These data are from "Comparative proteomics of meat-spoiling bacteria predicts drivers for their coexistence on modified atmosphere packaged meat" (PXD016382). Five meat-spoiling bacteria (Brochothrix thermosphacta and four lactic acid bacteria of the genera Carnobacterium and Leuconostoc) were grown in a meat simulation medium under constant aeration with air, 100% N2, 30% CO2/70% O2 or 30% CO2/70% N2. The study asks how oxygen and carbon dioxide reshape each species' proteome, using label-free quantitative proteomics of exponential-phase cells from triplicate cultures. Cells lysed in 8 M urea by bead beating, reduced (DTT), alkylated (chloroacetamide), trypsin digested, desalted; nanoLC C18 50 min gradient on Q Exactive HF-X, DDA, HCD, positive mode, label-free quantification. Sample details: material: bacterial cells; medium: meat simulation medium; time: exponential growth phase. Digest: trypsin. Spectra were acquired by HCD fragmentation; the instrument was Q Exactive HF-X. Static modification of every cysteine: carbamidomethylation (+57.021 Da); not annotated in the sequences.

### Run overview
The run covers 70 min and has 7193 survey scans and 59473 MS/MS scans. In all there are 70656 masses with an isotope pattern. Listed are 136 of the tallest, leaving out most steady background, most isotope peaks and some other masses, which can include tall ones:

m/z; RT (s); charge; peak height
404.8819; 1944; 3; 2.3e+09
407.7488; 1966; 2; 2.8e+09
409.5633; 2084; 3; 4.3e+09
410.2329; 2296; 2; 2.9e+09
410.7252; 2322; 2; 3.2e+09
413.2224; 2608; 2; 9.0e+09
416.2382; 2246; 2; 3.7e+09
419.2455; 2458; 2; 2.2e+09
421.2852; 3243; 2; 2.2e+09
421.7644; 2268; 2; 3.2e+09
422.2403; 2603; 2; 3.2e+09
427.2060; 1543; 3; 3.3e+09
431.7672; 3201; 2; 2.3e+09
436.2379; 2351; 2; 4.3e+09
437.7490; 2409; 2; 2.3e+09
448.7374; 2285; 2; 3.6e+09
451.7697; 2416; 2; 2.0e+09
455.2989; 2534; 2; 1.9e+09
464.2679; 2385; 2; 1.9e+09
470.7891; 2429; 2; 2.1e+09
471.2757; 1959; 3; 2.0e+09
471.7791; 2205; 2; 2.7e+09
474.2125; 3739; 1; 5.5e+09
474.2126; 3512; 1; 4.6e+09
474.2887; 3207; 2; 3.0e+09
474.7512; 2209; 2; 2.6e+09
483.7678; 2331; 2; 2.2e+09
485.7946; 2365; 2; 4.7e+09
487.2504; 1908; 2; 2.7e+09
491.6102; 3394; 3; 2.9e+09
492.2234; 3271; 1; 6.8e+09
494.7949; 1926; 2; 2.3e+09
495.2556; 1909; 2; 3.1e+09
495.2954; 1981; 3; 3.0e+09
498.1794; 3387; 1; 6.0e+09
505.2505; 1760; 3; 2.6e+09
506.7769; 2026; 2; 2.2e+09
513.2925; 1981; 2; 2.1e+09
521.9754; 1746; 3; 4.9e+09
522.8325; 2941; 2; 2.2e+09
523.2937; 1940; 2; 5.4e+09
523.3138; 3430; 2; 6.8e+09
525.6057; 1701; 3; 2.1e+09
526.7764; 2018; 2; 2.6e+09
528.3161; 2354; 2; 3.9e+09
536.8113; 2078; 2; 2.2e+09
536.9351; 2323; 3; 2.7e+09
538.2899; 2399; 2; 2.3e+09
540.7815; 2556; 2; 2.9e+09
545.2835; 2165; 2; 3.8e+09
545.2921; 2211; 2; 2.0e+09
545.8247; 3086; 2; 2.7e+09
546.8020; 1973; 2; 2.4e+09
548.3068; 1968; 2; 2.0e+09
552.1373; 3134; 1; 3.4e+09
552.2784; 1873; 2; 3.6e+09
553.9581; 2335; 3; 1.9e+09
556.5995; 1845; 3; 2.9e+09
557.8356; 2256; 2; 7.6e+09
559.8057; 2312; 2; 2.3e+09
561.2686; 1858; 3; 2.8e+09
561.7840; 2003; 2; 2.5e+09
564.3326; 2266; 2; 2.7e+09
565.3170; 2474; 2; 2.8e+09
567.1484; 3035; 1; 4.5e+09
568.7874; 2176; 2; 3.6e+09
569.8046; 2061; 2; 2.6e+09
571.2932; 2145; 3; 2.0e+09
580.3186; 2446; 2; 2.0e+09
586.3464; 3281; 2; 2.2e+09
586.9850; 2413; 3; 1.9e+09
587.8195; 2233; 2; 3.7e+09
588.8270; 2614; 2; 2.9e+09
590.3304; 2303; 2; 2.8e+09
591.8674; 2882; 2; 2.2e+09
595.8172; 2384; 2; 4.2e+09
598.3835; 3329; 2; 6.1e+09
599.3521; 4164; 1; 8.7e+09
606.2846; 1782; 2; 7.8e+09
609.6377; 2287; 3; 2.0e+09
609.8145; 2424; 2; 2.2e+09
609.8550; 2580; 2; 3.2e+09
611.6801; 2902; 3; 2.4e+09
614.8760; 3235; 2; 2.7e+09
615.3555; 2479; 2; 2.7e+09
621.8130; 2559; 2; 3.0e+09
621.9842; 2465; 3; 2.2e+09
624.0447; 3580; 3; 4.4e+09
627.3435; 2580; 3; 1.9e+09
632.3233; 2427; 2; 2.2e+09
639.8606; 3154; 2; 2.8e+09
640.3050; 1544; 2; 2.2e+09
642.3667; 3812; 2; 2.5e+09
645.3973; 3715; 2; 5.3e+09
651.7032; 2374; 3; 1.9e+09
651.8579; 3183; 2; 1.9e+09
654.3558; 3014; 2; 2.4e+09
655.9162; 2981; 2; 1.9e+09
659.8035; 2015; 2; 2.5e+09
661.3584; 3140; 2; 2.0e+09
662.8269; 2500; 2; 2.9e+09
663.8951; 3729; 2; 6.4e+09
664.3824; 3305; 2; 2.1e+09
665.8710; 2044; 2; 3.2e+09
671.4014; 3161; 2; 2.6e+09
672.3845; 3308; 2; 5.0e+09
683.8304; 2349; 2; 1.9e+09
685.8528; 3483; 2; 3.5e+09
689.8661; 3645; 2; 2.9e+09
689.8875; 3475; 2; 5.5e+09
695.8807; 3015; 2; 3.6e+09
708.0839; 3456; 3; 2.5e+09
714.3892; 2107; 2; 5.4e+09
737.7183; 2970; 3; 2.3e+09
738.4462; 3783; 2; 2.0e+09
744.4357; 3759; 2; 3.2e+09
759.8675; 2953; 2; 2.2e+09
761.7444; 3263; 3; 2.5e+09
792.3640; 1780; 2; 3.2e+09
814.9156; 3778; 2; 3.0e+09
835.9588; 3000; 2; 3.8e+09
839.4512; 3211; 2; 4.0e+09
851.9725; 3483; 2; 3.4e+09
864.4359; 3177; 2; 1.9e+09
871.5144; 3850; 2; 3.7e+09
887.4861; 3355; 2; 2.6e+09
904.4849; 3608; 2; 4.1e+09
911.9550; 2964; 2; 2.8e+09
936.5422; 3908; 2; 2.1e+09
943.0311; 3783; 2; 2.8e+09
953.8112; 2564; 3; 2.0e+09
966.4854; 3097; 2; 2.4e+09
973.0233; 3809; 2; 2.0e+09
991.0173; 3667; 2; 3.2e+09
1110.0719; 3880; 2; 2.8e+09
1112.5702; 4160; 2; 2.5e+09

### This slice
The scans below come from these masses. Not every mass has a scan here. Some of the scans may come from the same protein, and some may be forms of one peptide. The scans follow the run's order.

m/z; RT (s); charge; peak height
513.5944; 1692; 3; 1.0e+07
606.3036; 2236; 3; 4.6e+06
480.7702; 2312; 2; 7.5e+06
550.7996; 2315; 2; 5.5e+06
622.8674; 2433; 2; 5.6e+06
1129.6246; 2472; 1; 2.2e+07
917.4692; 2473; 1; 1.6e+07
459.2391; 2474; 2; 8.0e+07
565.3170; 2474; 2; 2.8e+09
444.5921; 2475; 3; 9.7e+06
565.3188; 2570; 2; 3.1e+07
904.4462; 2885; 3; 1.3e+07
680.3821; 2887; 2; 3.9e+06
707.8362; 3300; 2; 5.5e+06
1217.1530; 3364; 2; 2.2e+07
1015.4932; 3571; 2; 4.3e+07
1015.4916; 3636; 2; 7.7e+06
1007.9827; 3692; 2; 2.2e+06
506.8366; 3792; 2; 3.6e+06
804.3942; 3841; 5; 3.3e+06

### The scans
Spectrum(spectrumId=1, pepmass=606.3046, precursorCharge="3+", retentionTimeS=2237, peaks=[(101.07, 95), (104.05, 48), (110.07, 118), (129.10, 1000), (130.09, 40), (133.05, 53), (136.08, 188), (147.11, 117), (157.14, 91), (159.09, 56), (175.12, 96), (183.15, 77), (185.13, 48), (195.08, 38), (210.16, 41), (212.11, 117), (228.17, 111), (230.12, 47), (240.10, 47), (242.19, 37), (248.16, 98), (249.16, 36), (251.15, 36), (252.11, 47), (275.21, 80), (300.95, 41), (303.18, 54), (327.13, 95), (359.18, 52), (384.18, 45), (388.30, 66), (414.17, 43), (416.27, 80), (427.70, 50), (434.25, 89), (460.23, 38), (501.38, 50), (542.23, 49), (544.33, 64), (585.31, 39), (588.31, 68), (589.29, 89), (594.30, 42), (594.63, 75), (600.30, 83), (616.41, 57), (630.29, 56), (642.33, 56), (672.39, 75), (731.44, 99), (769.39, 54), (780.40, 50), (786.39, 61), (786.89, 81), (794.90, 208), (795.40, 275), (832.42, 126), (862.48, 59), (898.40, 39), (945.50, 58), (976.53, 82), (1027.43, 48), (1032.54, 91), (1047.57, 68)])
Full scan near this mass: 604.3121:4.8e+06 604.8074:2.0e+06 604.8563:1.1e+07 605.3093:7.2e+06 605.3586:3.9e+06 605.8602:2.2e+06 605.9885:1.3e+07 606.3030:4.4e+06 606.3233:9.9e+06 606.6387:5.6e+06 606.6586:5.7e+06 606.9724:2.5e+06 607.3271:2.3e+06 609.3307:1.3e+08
Top hit: QEYINHSLCQQLQR, 0.99
Source protein: TetR/AcrR family transcriptional regulator (MX635_06715, A0AAW8R9R0)
Fragment matches:
mz,ion
136.08,immonium Y
832.42,y6
110.07,immonium H
175.12,y1
101.07,a1
1032.54,y8
600.30,p-H2O³⁺
416.27,y3
672.39,y5
544.33,y4
945.50,y7
630.29,b5-H2O
642.33,y10²⁺
303.18,y2
133.05,immonium C(cam)
780.40,y12²⁺
427.70,b7-H2O²⁺
230.12,a2
240.10,b2-H2O
384.18,b6-H2O²⁺
585.31,y9²⁺
Another precursor seems to contribute: KVPNDSQANMDDILKK/3 at m/z 605.99, with y1 147.11, b2 228.17, y2 275.21, y3 388.30, y5 616.41, y6 731.44, b7 769.39, y7 862.48, y8 976.53, y9 1047.57

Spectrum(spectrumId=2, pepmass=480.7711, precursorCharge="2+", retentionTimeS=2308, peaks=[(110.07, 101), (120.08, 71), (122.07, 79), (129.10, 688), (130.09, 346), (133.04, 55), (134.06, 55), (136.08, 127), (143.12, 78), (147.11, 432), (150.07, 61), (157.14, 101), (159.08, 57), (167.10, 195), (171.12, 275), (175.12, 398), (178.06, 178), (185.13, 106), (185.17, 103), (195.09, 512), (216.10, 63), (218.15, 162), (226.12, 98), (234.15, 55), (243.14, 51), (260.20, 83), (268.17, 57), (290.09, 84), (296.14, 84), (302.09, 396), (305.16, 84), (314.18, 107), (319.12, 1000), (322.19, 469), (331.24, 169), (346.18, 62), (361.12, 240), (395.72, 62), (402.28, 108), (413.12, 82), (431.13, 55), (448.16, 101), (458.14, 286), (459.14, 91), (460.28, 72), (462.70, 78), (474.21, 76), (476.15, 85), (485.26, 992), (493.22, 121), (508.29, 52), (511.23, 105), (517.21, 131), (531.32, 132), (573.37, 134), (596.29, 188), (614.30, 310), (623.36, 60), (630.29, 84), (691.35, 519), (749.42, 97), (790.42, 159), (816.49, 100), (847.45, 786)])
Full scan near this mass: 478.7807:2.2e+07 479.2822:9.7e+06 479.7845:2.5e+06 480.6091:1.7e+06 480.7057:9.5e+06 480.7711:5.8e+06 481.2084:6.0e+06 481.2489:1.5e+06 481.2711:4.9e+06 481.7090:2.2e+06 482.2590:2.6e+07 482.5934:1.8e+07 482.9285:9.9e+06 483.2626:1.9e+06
Top hit: IGVCEAIAK, 0.99
Source protein: Phosphoglycerate kinase (pgk, A0A5F0N648)
Fragment matches:
mz,ion
847.45,y8
129.10,y1-H2O
691.35,y6
147.11,y1
130.09,y1-NH3
171.12,b2
361.12,int(CEA)
331.24,y3
218.15,y2
790.42,y7
531.32,y5
402.28,y4
314.18,int(EAI)
630.29,b6
143.12,a2
474.21,int(CEAI)
395.72,y7²⁺
346.18,y6²⁺
133.04,immonium C(cam)

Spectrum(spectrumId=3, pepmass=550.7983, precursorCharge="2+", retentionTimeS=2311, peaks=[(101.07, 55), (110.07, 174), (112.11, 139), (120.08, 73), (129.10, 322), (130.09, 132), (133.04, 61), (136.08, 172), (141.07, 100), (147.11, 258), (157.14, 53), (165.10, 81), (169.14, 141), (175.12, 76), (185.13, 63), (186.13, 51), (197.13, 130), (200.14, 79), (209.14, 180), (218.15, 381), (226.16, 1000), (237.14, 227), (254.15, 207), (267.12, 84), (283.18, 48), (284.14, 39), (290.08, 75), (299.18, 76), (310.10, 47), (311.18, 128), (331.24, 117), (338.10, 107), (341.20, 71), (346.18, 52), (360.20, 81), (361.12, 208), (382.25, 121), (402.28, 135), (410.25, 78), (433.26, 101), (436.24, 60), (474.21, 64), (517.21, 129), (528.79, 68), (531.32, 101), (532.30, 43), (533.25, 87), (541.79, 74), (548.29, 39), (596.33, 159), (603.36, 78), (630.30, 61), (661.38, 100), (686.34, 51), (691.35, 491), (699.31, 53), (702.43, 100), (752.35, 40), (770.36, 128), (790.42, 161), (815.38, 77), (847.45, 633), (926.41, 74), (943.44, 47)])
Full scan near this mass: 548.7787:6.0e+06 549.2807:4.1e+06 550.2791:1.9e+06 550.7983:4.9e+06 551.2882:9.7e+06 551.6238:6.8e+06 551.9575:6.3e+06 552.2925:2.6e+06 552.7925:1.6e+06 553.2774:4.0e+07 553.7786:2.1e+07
Compared with scan 2, this peptide measures about 140.05 Da heavier. Recurring here: scan 2's y2, y3, y4, y5, y6, y6²⁺, y7 and y8. Shifted by that mass: that scan's b2 to 311.18 (b4 here), b6 to 770.36 (b8 here).
Top hit: GT(-h2o)IGVCEAIAK, 0.85
Source protein: Phosphoglycerate kinase (pgk, A0A5F0N648)
Fragment matches:
mz,ion
226.16,a3
847.45,y8
691.35,y6
218.15,y2
129.10,y1-H2O
147.11,y1
361.12,int(CEA)
254.15,b3
790.42,y7
169.14,int(T(-h2o)I-CO)
402.28,y4
130.09,y1-NH3
197.13,int(T(-h2o)I)
770.36,b8
311.18,b4
382.25,a5
331.24,y3
531.32,y5
141.07,b2
200.14,y2-H2O
410.25,b5
290.08,int(CE)
541.79,p-H2O²⁺
474.21,int(CEAI)
185.13,int(AI)
133.04,immonium C(cam)
157.14,int(AI-CO)
346.18,y6²⁺
283.18,a4
752.35,b8-H2O

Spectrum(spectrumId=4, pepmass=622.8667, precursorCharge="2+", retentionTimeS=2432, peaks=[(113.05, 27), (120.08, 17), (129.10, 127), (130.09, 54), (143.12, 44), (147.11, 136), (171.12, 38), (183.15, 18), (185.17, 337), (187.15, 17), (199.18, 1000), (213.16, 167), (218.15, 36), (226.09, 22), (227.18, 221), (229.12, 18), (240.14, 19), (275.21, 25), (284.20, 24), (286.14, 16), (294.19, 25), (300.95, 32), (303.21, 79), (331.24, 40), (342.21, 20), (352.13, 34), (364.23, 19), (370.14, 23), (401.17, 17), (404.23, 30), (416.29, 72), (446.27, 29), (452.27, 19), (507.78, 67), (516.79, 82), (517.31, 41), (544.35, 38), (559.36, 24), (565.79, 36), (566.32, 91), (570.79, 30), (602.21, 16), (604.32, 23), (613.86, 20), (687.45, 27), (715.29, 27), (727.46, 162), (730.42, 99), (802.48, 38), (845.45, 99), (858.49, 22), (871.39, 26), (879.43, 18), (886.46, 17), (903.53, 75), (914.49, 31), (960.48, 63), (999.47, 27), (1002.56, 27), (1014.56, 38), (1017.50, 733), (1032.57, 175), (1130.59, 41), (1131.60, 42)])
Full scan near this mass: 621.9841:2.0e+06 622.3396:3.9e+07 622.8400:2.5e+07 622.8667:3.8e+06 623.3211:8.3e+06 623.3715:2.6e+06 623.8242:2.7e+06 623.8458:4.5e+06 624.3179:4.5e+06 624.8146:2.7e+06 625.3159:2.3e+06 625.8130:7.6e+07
Top hit: LVETDKIDLAK, 0.99
Source protein: Phosphoglycerate kinase (pgk, A0A5F0N648)
Fragment matches:
mz,ion
185.17,a2
1032.57,y9
213.16,b2
147.11,y1
129.10,y1-H2O
566.32,y10²⁺
516.79,y9²⁺
903.53,y8
507.78,y9-H2O²⁺
130.09,y1-NH3
331.24,y3
1014.56,y9-H2O
802.48,y7
218.15,y2
914.49,b8
446.27,y4
687.45,y6
559.36,y5
613.86,p-H2O²⁺
342.21,b3
452.27,y8²⁺

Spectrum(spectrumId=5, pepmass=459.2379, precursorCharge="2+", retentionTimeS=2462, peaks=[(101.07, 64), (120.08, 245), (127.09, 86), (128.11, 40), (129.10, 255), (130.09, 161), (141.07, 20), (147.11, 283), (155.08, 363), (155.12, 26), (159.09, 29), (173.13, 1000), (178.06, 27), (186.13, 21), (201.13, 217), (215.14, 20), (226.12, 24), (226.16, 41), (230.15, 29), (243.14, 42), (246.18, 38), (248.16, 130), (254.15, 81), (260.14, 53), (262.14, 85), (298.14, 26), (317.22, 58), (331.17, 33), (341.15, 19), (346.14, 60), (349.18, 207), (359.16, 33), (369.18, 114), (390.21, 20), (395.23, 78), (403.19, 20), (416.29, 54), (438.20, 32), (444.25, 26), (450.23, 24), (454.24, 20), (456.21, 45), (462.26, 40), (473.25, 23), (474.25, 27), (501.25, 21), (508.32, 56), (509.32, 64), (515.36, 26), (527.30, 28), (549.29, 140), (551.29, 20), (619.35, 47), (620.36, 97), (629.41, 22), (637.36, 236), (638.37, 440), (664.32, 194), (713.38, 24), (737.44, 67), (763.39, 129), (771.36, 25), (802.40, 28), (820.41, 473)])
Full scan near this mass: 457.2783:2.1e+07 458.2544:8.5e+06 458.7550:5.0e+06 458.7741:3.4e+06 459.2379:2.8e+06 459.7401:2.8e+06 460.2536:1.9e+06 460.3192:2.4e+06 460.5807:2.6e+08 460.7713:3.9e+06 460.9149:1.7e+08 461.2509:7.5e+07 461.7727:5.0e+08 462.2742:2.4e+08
Top hit: PGVDSISDK, 0.99
Source protein: Phosphoglycerate kinase (pgk, A0A5F0N648)
Fragment matches:
mz,ion
173.13,int(SI-CO)
820.41,y8
155.08,b2
147.11,y1
129.10,y1-H2O
201.13,int(SI)
349.18,y3
664.32,y6
130.09,y1-NH3
549.29,y5
763.39,y7
369.18,b4
127.09,a2
262.14,y2
254.15,b3
456.21,b5
226.16,a3
462.26,y4
359.16,int(GVDS)
331.17,y3-H2O
438.20,b5-H2O
802.40,y8-H2O
444.25,y4-H2O
771.36,b8
450.23,p-H2O²⁺
551.29,b6-H2O
403.19,int(DSIS)

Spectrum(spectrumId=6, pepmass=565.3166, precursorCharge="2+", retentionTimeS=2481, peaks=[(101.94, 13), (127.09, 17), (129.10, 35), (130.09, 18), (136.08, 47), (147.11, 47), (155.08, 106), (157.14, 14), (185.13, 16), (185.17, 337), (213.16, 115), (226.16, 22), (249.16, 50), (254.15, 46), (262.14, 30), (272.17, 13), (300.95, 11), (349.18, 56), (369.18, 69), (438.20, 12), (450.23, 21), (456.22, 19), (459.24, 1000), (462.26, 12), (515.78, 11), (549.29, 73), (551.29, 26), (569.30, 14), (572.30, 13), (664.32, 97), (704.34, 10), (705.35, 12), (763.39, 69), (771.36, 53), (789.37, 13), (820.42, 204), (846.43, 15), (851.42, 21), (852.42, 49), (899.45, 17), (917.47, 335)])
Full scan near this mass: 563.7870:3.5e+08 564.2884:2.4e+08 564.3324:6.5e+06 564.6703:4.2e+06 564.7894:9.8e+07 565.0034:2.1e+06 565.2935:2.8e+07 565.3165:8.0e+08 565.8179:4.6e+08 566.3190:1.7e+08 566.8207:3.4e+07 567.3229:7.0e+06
Compared with scan 5, this peptide measures about 212.16 Da heavier. The two peak together, so the shorter may have broken off the longer in the ion source. Recurring here: scan 5's y1, y2, y3, y4, y5, y6, y7 and y8.
Top hit: VLPGVDSISDK, 0.99
Source protein: Phosphoglycerate kinase (pgk, A0A5F0N648)
Fragment matches:
mz,ion
459.24,y9²⁺
185.17,a2
917.47,y9
820.42,y8
213.16,b2
155.08,int(PG)
664.32,y6
549.29,y5
369.18,int(PGVD)
763.39,y7
349.18,y3
147.11,y1
254.15,int(PGV)
129.10,y1-H2O
262.14,y2
450.23,y9-H2O²⁺
456.22,int(PGVDS)
130.09,y1-NH3
127.09,int(PG-CO)
569.30,int(PGVDSI)
462.26,y4
515.78,y10²⁺

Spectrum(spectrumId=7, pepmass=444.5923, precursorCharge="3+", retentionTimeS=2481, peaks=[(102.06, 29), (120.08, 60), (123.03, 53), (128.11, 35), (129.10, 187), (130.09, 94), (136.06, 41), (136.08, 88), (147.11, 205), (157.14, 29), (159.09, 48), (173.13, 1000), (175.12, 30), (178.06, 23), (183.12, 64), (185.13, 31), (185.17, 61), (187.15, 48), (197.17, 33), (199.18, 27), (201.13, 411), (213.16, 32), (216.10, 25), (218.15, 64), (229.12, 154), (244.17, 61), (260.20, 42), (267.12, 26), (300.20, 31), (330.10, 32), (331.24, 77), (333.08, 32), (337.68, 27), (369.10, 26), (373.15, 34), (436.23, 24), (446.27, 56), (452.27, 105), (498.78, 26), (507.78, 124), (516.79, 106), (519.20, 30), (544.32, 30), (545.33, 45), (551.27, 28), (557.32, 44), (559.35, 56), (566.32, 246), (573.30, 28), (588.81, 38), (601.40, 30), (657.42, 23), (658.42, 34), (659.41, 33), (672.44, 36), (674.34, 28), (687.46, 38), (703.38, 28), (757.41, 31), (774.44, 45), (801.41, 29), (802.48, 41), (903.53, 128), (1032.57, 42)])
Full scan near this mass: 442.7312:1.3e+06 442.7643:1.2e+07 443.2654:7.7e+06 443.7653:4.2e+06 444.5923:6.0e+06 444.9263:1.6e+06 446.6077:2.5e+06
Compared with scan 4, this peptide measures about 87.04 Da heavier. Shared peaks include scan 4's y5, y6, y7, y8, y8²⁺, y9, y9²⁺ and y10²⁺. Shifted by that mass: scan 4's b2 to 300.20 (b3 here).
Top hit: SLVETDKIDLAK, 0.99
Source protein: Phosphoglycerate kinase (pgk, A0A5F0N648)
Fragment matches:
mz,ion
173.13,a2
201.13,b2
566.32,y10²⁺
147.11,y1
129.10,y1-H2O
229.12,int(VE)
903.53,y8
507.78,y9-H2O²⁺
516.79,y9²⁺
452.27,y8²⁺
130.09,y1-NH3
331.24,y3
183.12,b2-H2O
218.15,y2
185.17,int(LV-CO)
559.35,y5
446.27,y4
557.32,y10-H2O²⁺
1032.57,y9
802.48,y7
687.46,y6
213.16,int(LV)
185.13,int(LA)
300.20,b3
157.14,int(LA-CO)
102.06,immonium E

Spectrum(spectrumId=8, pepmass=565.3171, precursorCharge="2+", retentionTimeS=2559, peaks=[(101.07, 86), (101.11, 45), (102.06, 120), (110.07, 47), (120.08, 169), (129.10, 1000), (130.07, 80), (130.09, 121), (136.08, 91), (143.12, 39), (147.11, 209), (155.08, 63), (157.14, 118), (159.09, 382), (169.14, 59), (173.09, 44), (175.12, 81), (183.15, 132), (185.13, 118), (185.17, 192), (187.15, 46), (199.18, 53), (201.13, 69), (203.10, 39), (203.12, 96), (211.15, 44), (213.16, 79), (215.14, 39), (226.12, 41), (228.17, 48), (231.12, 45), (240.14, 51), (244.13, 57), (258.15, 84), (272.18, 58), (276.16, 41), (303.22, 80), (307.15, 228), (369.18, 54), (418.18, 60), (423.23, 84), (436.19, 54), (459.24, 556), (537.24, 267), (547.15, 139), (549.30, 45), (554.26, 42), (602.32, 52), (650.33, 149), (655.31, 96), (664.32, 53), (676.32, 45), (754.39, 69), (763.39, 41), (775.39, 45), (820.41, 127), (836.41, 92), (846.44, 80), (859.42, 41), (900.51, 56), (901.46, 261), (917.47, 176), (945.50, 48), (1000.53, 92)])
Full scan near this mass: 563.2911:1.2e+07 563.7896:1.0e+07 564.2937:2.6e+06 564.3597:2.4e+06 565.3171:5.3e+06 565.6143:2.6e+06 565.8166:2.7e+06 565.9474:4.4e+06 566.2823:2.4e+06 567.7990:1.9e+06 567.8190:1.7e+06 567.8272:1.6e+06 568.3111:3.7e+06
Same precursor as scan 6. Shared peaks include that scan's b2, y1, y5, y6, y7, y8, y9 and y9²⁺.
Top hit: VLPGVDSISDK, 0.99
Source protein: Phosphoglycerate kinase (pgk, A0A5F0N648)
Fragment matches:
mz,ion
129.10,y1-H2O
459.24,y9²⁺
147.11,y1
185.17,a2
917.47,y9
820.41,y8
130.09,y1-NH3
213.16,b2
244.13,y2-H2O
369.18,int(PGVD)
664.32,y6
101.11,immonium K
549.30,y5
763.39,y7
Another precursor seems to contribute: KVFVTMFEK/2 at m/z 564.82, with b2 228.17, y2 276.16, y3 423.23, y6 754.39, y7 901.46, y8 1000.53

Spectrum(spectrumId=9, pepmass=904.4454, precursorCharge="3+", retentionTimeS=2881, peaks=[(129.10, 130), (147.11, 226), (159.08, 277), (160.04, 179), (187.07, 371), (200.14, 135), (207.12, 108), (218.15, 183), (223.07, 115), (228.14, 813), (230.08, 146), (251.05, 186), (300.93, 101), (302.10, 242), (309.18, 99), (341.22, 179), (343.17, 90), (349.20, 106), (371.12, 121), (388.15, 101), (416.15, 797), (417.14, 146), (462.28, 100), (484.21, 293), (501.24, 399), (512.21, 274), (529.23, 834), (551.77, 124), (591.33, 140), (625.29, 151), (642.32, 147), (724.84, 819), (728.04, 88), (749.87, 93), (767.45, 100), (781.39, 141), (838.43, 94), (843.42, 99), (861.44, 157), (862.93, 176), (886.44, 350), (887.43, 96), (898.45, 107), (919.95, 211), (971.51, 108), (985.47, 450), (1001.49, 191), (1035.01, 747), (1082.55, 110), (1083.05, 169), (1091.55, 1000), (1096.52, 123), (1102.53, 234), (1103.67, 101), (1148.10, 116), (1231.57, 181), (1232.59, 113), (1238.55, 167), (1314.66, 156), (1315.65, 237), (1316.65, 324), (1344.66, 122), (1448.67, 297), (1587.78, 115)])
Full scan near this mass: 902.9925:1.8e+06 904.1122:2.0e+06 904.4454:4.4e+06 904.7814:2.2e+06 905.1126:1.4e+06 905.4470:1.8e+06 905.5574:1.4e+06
Top hit: no peptide assigned

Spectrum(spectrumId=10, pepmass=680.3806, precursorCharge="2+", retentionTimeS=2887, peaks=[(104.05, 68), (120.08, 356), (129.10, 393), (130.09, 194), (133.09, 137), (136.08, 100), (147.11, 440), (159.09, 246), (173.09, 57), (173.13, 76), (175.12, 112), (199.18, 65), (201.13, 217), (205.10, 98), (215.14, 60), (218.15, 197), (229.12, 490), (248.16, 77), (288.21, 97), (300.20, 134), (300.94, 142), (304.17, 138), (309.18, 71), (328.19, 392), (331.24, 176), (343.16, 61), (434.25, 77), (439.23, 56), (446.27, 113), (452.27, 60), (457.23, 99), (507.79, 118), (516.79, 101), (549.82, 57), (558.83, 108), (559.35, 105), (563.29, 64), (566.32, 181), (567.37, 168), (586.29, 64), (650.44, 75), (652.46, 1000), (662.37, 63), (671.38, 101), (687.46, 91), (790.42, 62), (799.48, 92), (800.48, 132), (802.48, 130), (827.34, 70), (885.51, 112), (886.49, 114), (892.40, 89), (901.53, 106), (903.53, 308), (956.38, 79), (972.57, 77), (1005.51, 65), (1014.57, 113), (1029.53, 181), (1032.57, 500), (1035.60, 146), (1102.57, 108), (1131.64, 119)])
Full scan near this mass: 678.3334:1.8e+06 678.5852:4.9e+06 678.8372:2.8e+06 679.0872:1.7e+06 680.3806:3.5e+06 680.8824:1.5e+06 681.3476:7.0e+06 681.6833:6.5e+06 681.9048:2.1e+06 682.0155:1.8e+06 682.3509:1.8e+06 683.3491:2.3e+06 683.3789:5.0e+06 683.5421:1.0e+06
Compared with scan 7, this peptide measures about 27.99 Da heavier. Recurring here: that scan's y4, y6, y7, y8, y8²⁺, y9, y9²⁺ and y10²⁺. Shifted by that mass: that scan's b2 to 229.12, b3 to 328.19.
Top hit: (fo)-SLVETDKIDLAK, 0.90
Source protein: Phosphoglycerate kinase (pgk, A0A5F0N648)
Fragment matches:
mz,ion
1032.57,y9
229.12,b2
147.11,y1
129.10,y1-H2O
328.19,b3
903.53,y8
201.13,a2
218.15,y2
130.09,y1-NH3
566.32,y10²⁺
1029.53,b9
331.24,y3
300.20,a3
802.48,y7
1131.64,y10
507.79,y9-H2O²⁺
886.49,y8-NH3
446.27,y4
1014.57,y9-H2O
885.51,y8-H2O
671.38,p-H2O²⁺
516.79,y9²⁺
457.23,b4
687.46,y6
452.27,y8²⁺

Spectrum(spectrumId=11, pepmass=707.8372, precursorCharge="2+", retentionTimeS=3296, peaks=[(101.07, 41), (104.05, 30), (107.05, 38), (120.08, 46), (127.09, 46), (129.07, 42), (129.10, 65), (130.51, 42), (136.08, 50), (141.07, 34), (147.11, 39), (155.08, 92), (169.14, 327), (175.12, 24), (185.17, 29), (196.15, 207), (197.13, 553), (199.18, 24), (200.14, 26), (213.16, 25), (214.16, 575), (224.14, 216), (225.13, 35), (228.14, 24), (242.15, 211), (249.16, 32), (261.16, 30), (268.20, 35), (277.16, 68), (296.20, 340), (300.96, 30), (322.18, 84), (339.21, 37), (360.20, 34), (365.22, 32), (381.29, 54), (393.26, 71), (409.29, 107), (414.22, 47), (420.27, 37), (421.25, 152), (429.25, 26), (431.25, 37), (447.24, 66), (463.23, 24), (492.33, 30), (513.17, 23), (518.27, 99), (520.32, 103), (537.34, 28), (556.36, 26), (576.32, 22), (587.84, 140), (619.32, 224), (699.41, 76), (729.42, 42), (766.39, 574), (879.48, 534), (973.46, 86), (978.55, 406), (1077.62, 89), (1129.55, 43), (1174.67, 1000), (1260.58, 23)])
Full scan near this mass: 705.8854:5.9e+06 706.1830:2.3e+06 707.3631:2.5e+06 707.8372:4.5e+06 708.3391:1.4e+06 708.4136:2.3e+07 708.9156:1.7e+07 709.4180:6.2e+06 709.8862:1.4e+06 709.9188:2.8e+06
Top hit: GPMGVFEMSNFAK, 0.55
Source protein: Phosphoglycerate kinase (pgk, A0A5F0N648), if the peptide is right
Fragment matches:
mz,ion
155.08,b2
973.46,y8
129.10,y1-H2O
120.08,immonium F
127.09,a2
1129.55,y10
147.11,y1
104.05,immonium M
200.14,y2-H2O
1260.58,y11

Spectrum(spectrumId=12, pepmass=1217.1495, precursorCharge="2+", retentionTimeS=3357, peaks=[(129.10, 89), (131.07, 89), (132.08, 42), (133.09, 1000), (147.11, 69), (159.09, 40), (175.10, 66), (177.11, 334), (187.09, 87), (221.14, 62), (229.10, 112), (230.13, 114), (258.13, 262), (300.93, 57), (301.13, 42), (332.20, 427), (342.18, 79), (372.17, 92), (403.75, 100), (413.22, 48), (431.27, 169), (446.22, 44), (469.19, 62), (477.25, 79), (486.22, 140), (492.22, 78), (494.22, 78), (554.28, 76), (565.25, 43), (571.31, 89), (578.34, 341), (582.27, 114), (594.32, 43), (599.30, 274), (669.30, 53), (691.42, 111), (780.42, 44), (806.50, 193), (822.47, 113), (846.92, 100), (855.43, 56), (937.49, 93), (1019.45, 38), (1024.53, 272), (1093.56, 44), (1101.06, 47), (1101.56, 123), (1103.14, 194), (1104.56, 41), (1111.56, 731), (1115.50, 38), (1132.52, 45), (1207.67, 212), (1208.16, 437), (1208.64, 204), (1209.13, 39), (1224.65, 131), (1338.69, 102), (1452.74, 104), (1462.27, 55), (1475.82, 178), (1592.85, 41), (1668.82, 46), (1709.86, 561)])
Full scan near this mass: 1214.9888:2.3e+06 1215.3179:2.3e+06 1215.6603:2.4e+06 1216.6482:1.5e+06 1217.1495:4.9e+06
Top hit: unidentified

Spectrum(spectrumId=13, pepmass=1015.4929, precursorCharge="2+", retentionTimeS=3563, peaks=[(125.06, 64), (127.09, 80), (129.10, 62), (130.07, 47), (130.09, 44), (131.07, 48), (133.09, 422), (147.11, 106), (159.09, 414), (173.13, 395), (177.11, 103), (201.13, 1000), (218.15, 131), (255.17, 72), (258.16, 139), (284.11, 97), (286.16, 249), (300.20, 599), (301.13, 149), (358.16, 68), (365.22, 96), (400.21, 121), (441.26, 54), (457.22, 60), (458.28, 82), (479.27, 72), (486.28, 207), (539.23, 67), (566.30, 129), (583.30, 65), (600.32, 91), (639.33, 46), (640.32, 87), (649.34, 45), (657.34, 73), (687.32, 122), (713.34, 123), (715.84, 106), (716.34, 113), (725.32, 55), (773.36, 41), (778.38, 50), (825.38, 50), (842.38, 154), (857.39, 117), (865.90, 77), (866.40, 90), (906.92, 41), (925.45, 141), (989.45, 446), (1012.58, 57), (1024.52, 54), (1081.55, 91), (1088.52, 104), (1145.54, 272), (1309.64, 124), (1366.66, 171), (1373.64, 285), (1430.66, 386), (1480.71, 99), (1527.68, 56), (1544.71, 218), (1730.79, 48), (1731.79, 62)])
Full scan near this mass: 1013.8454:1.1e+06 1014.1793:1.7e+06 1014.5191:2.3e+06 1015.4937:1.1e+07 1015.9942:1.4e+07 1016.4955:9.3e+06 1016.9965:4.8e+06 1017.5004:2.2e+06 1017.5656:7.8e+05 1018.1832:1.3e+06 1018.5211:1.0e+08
Top hit: TVVWNGPMGVFEM(ox)SNFAK, 0.99
Source protein: Phosphoglycerate kinase (pgk, A0A5F0N648)
Fragment matches:
mz,ion
201.13,b2
300.20,b3
989.45,y8
159.09,immonium W
173.13,a2
1430.66,y13
1373.64,y12
1145.54,y10
286.16,int(VW)
1544.71,y14
486.28,b4
1366.66,y13-CH4SO
842.38,y7
301.13,int(WN)
925.45,y8-CH4SO
258.16,int(VW-CO)
218.15,y2
566.30,y5
1309.64,y12-CH4SO
713.34,y6
687.32,y12²⁺
400.21,int(VWN)
857.39,y15-NH3²⁺
716.34,y13²⁺ iso1
147.11,y1
715.84,y13²⁺
1088.52,y9
1480.71,y14-CH4SO
365.22,y3
1081.55,y10-CH4SO
600.32,b5
866.40,y15²⁺ iso1
640.32,b6-NH3
458.28,a4
865.90,y15²⁺
657.34,b6
479.27,y4
358.16,int(WNG)
583.30,b5-NH3
129.10,y1-H2O
1731.79,y15 iso1
457.22,int(VWNG)
1527.68,y14-NH3
1024.52,y9-CH4SO
778.38,y7-CH4SO
1730.79,y15
639.33,b6-H2O
649.34,y6-CH4SO
130.09,y1-NH3
906.92,y16-NH3²⁺

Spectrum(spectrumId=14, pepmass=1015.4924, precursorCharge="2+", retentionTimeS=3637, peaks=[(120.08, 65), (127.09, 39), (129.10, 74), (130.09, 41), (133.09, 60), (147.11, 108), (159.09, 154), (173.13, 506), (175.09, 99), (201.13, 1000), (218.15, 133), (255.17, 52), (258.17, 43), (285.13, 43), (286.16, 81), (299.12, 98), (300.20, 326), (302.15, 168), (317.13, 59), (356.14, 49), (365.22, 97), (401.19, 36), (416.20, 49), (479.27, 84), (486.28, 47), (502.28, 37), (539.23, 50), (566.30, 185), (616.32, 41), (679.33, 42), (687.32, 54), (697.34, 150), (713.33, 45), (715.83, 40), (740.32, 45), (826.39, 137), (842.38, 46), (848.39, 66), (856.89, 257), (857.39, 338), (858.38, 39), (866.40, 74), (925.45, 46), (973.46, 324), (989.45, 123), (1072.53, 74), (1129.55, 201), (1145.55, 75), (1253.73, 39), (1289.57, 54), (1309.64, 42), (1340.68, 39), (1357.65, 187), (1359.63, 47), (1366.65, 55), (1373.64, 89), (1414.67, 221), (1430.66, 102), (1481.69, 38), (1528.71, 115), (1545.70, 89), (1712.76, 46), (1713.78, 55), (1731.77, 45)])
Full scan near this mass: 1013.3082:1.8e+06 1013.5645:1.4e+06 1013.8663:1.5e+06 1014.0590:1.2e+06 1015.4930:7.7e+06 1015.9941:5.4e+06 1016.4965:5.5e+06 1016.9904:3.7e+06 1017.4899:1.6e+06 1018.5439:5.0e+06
Same precursor as scan 13. A modification may sit on another residue here, which would move the fragments between the two sites. Shared peaks include scan 13's y2, y3, y4, y5, y12, y12²⁺, y13 and y13²⁺.
Top hit: TVVWNGPM(ox)GVFEMSNFAK, 0.75 or TVVW(ox)NGPMGVFEMSNFAK, 0.25
The doubt is over which residue is modified.
Source protein: Phosphoglycerate kinase (pgk, A0A5F0N648)
Fragment matches for the leading candidate:
mz,ion
201.13,b2
173.13,a2
857.39,y15-H2O²⁺ iso1
300.20,b3
973.46,y8
856.89,y15-H2O²⁺
1129.55,y10
566.30,y5
159.09,immonium W
697.34,y6
826.39,y7
218.15,y2
147.11,y1
1430.66,y13
365.22,y3
1373.64,y12
479.27,y4
286.16,int(VW)
1072.53,y9
129.10,y1-H2O
120.08,immonium F
687.32,y12²⁺
486.28,b4
258.17,int(VW-CO)
1309.64,y12-CH4SO
679.33,y6-H2O
130.09,y1-NH3
715.83,y13²⁺

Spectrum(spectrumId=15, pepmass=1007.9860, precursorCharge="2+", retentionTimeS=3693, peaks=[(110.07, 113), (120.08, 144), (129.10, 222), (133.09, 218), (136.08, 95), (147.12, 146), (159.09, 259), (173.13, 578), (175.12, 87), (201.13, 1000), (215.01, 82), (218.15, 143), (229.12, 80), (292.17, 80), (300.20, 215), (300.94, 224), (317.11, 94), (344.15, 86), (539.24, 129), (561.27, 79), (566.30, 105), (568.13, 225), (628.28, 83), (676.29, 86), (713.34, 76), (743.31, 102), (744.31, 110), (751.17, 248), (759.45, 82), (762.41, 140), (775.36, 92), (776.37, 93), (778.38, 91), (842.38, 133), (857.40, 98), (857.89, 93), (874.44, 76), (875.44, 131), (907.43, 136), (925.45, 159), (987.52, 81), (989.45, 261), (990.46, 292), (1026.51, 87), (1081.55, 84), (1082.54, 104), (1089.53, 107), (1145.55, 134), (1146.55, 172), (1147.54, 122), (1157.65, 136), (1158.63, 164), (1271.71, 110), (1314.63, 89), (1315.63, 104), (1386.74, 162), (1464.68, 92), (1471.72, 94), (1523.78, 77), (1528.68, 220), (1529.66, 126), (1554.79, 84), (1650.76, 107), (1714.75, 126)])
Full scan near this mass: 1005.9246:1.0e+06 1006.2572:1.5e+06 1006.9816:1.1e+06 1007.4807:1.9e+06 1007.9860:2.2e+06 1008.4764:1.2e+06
Compared with scan 13, this peptide measures about 15.01 Da lighter. The peaks in common include scan 13's b2, b3, y1, y2 and y5.
Top hit: TVVWN(deam)GPMGVFEMSNFAK, 0.75
Source protein: Phosphoglycerate kinase (pgk, A0A5F0N648), if the peptide is right
Fragment matches:
mz,ion
201.13,b2
173.13,a2
159.09,immonium W
129.10,y1-H2O
300.20,b3
147.12,y1
120.08,immonium F
218.15,y2
1650.76,b15
566.30,y5

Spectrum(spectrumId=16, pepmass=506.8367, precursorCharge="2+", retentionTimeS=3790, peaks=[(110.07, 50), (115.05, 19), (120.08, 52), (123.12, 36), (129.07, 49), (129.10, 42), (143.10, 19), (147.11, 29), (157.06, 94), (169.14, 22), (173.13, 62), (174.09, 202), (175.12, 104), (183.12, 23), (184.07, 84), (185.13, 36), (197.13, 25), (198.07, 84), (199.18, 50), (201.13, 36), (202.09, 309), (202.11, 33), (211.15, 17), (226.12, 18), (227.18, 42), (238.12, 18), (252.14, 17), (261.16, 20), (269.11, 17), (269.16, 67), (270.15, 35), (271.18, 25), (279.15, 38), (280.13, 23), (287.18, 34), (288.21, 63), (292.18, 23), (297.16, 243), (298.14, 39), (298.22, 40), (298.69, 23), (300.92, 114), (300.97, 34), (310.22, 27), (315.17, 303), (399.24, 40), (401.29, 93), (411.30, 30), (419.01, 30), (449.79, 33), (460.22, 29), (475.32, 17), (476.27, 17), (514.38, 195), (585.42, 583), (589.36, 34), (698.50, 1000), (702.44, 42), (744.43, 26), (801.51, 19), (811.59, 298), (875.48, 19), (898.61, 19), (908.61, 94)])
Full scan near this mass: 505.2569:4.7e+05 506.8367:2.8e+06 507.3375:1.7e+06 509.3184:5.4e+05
Top hit: NSILALLIR, 0.99
Source protein: TetR/AcrR family transcriptional regulator (MX635_06715, A0AAW8R9R0)
Fragment matches:
mz,ion
698.50,y6
585.42,y5
202.09,b2
315.17,b3
811.59,y7
297.16,b3-H2O
174.09,a2
514.38,y4
175.12,y1
401.29,y3
184.07,b2-H2O
288.21,y2
173.13,int(SI-CO)
199.18,int(IL-CO)
227.18,int(IL)
298.22,int(ILA)
298.14,b3-NH3
201.13,int(SI)
185.13,int(LA)
287.18,a3
271.18,y2-NH3
183.12,int(SI-H2O)

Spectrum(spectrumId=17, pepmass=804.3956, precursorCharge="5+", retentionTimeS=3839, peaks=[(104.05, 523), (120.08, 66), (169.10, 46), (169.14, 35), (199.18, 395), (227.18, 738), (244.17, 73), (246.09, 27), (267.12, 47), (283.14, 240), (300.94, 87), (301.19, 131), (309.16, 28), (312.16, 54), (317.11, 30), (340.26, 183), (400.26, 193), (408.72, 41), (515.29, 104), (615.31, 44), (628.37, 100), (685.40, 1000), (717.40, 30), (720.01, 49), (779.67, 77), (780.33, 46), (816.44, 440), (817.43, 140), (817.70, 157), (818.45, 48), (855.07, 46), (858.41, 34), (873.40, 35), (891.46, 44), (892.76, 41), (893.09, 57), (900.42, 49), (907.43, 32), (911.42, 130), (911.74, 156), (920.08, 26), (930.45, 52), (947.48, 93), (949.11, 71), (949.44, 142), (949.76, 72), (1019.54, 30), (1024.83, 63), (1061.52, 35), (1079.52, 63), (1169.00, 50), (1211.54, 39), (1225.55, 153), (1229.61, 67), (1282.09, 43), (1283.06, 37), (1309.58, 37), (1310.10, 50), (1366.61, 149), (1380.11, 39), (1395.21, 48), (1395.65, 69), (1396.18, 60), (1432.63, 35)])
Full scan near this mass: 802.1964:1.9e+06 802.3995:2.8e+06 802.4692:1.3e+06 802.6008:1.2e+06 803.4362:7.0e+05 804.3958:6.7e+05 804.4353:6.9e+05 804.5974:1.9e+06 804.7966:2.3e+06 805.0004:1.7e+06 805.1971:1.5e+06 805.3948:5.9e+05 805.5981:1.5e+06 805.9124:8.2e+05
Top hit: LILPVDSVCATEFSNDVPTEIHEAIPANMMGLDVGPK and a calcium ion in place of two protons (+37.947 Da), position not fixed by the fragments, 0.40
Source protein: Phosphoglycerate kinase (pgk, A0A5F0N648), if the peptide is right
Fragment matches:
mz,ion
685.40,y7
227.18,b2
104.05,immonium M
816.44,y8
199.18,a2
283.14,int(PAN)
400.26,y4
340.26,b3
301.19,y3
515.29,y5
628.37,y6
947.48,y9
244.17,y2
1229.61,y12
120.08,immonium F
1079.52,y20²⁺
312.16,int(PVD)
930.45,y9-NH3
720.01,y20³⁺
169.10,int(PA)
615.31,y12²⁺
408.72,y8²⁺
1061.52,y10
858.41,y24³⁺
907.43,y25³⁺
317.11,int(SND)
246.09,int(NM)

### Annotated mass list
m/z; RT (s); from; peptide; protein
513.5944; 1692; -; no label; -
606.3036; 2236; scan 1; QEYINHSLCQQLQR; TetR/AcrR family transcriptional regulator (A0AAW8R9R0)
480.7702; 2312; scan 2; IGVCEAIAK; pgk
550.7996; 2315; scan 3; GT(-h2o)IGVCEAIAK; pgk
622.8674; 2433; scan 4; LVETDKIDLAK; pgk
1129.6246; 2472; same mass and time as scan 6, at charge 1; VLPGVDSISDK; pgk
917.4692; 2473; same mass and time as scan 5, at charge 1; PGVDSISDK; pgk
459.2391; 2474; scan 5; PGVDSISDK; pgk
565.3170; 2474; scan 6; VLPGVDSISDK; pgk
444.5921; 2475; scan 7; SLVETDKIDLAK; pgk
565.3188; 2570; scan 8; VLPGVDSISDK; pgk
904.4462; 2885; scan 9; no label; -
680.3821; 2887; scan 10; (fo)-SLVETDKIDLAK; pgk
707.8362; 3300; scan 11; GPMGVFEMSNFAK (uncertain); pgk, if the peptide is right
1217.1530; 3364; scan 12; no label; -
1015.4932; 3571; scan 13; TVVWNGPMGVFEM(ox)SNFAK; pgk
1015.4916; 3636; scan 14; TVVWNGPM(ox)GVFEMSNFAK (site uncertain); pgk
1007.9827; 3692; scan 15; TVVWN(deam)GPMGVFEMSNFAK (uncertain); pgk, if the peptide is right
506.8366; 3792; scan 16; NSILALLIR; TetR/AcrR family transcriptional regulator (A0AAW8R9R0)
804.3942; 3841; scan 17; LILPVDSVCATEFSNDVPTEIHEAIPANMMGLDVGPK + a calcium ion in place of two protons (+37.947 Da) (site open) (only a guess); pgk, if the peptide is right

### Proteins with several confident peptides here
- Scans 1 and 16: 2 peptides of TetR/AcrR family transcriptional regulator (MX635_06715, A0AAW8R9R0). These scans cover residues 127-140 and 161-169 of its 197 residues.
- Scans 2, 3, 4, 5, 6, 7, 8, 10, 13 and 14: 7 peptides of Phosphoglycerate kinase (pgk, A0A5F0N648). These scans cover residues 241-252, 312-340 and 384-394 of its 394 residues. Scans 11, 15 and 17 may belong here too.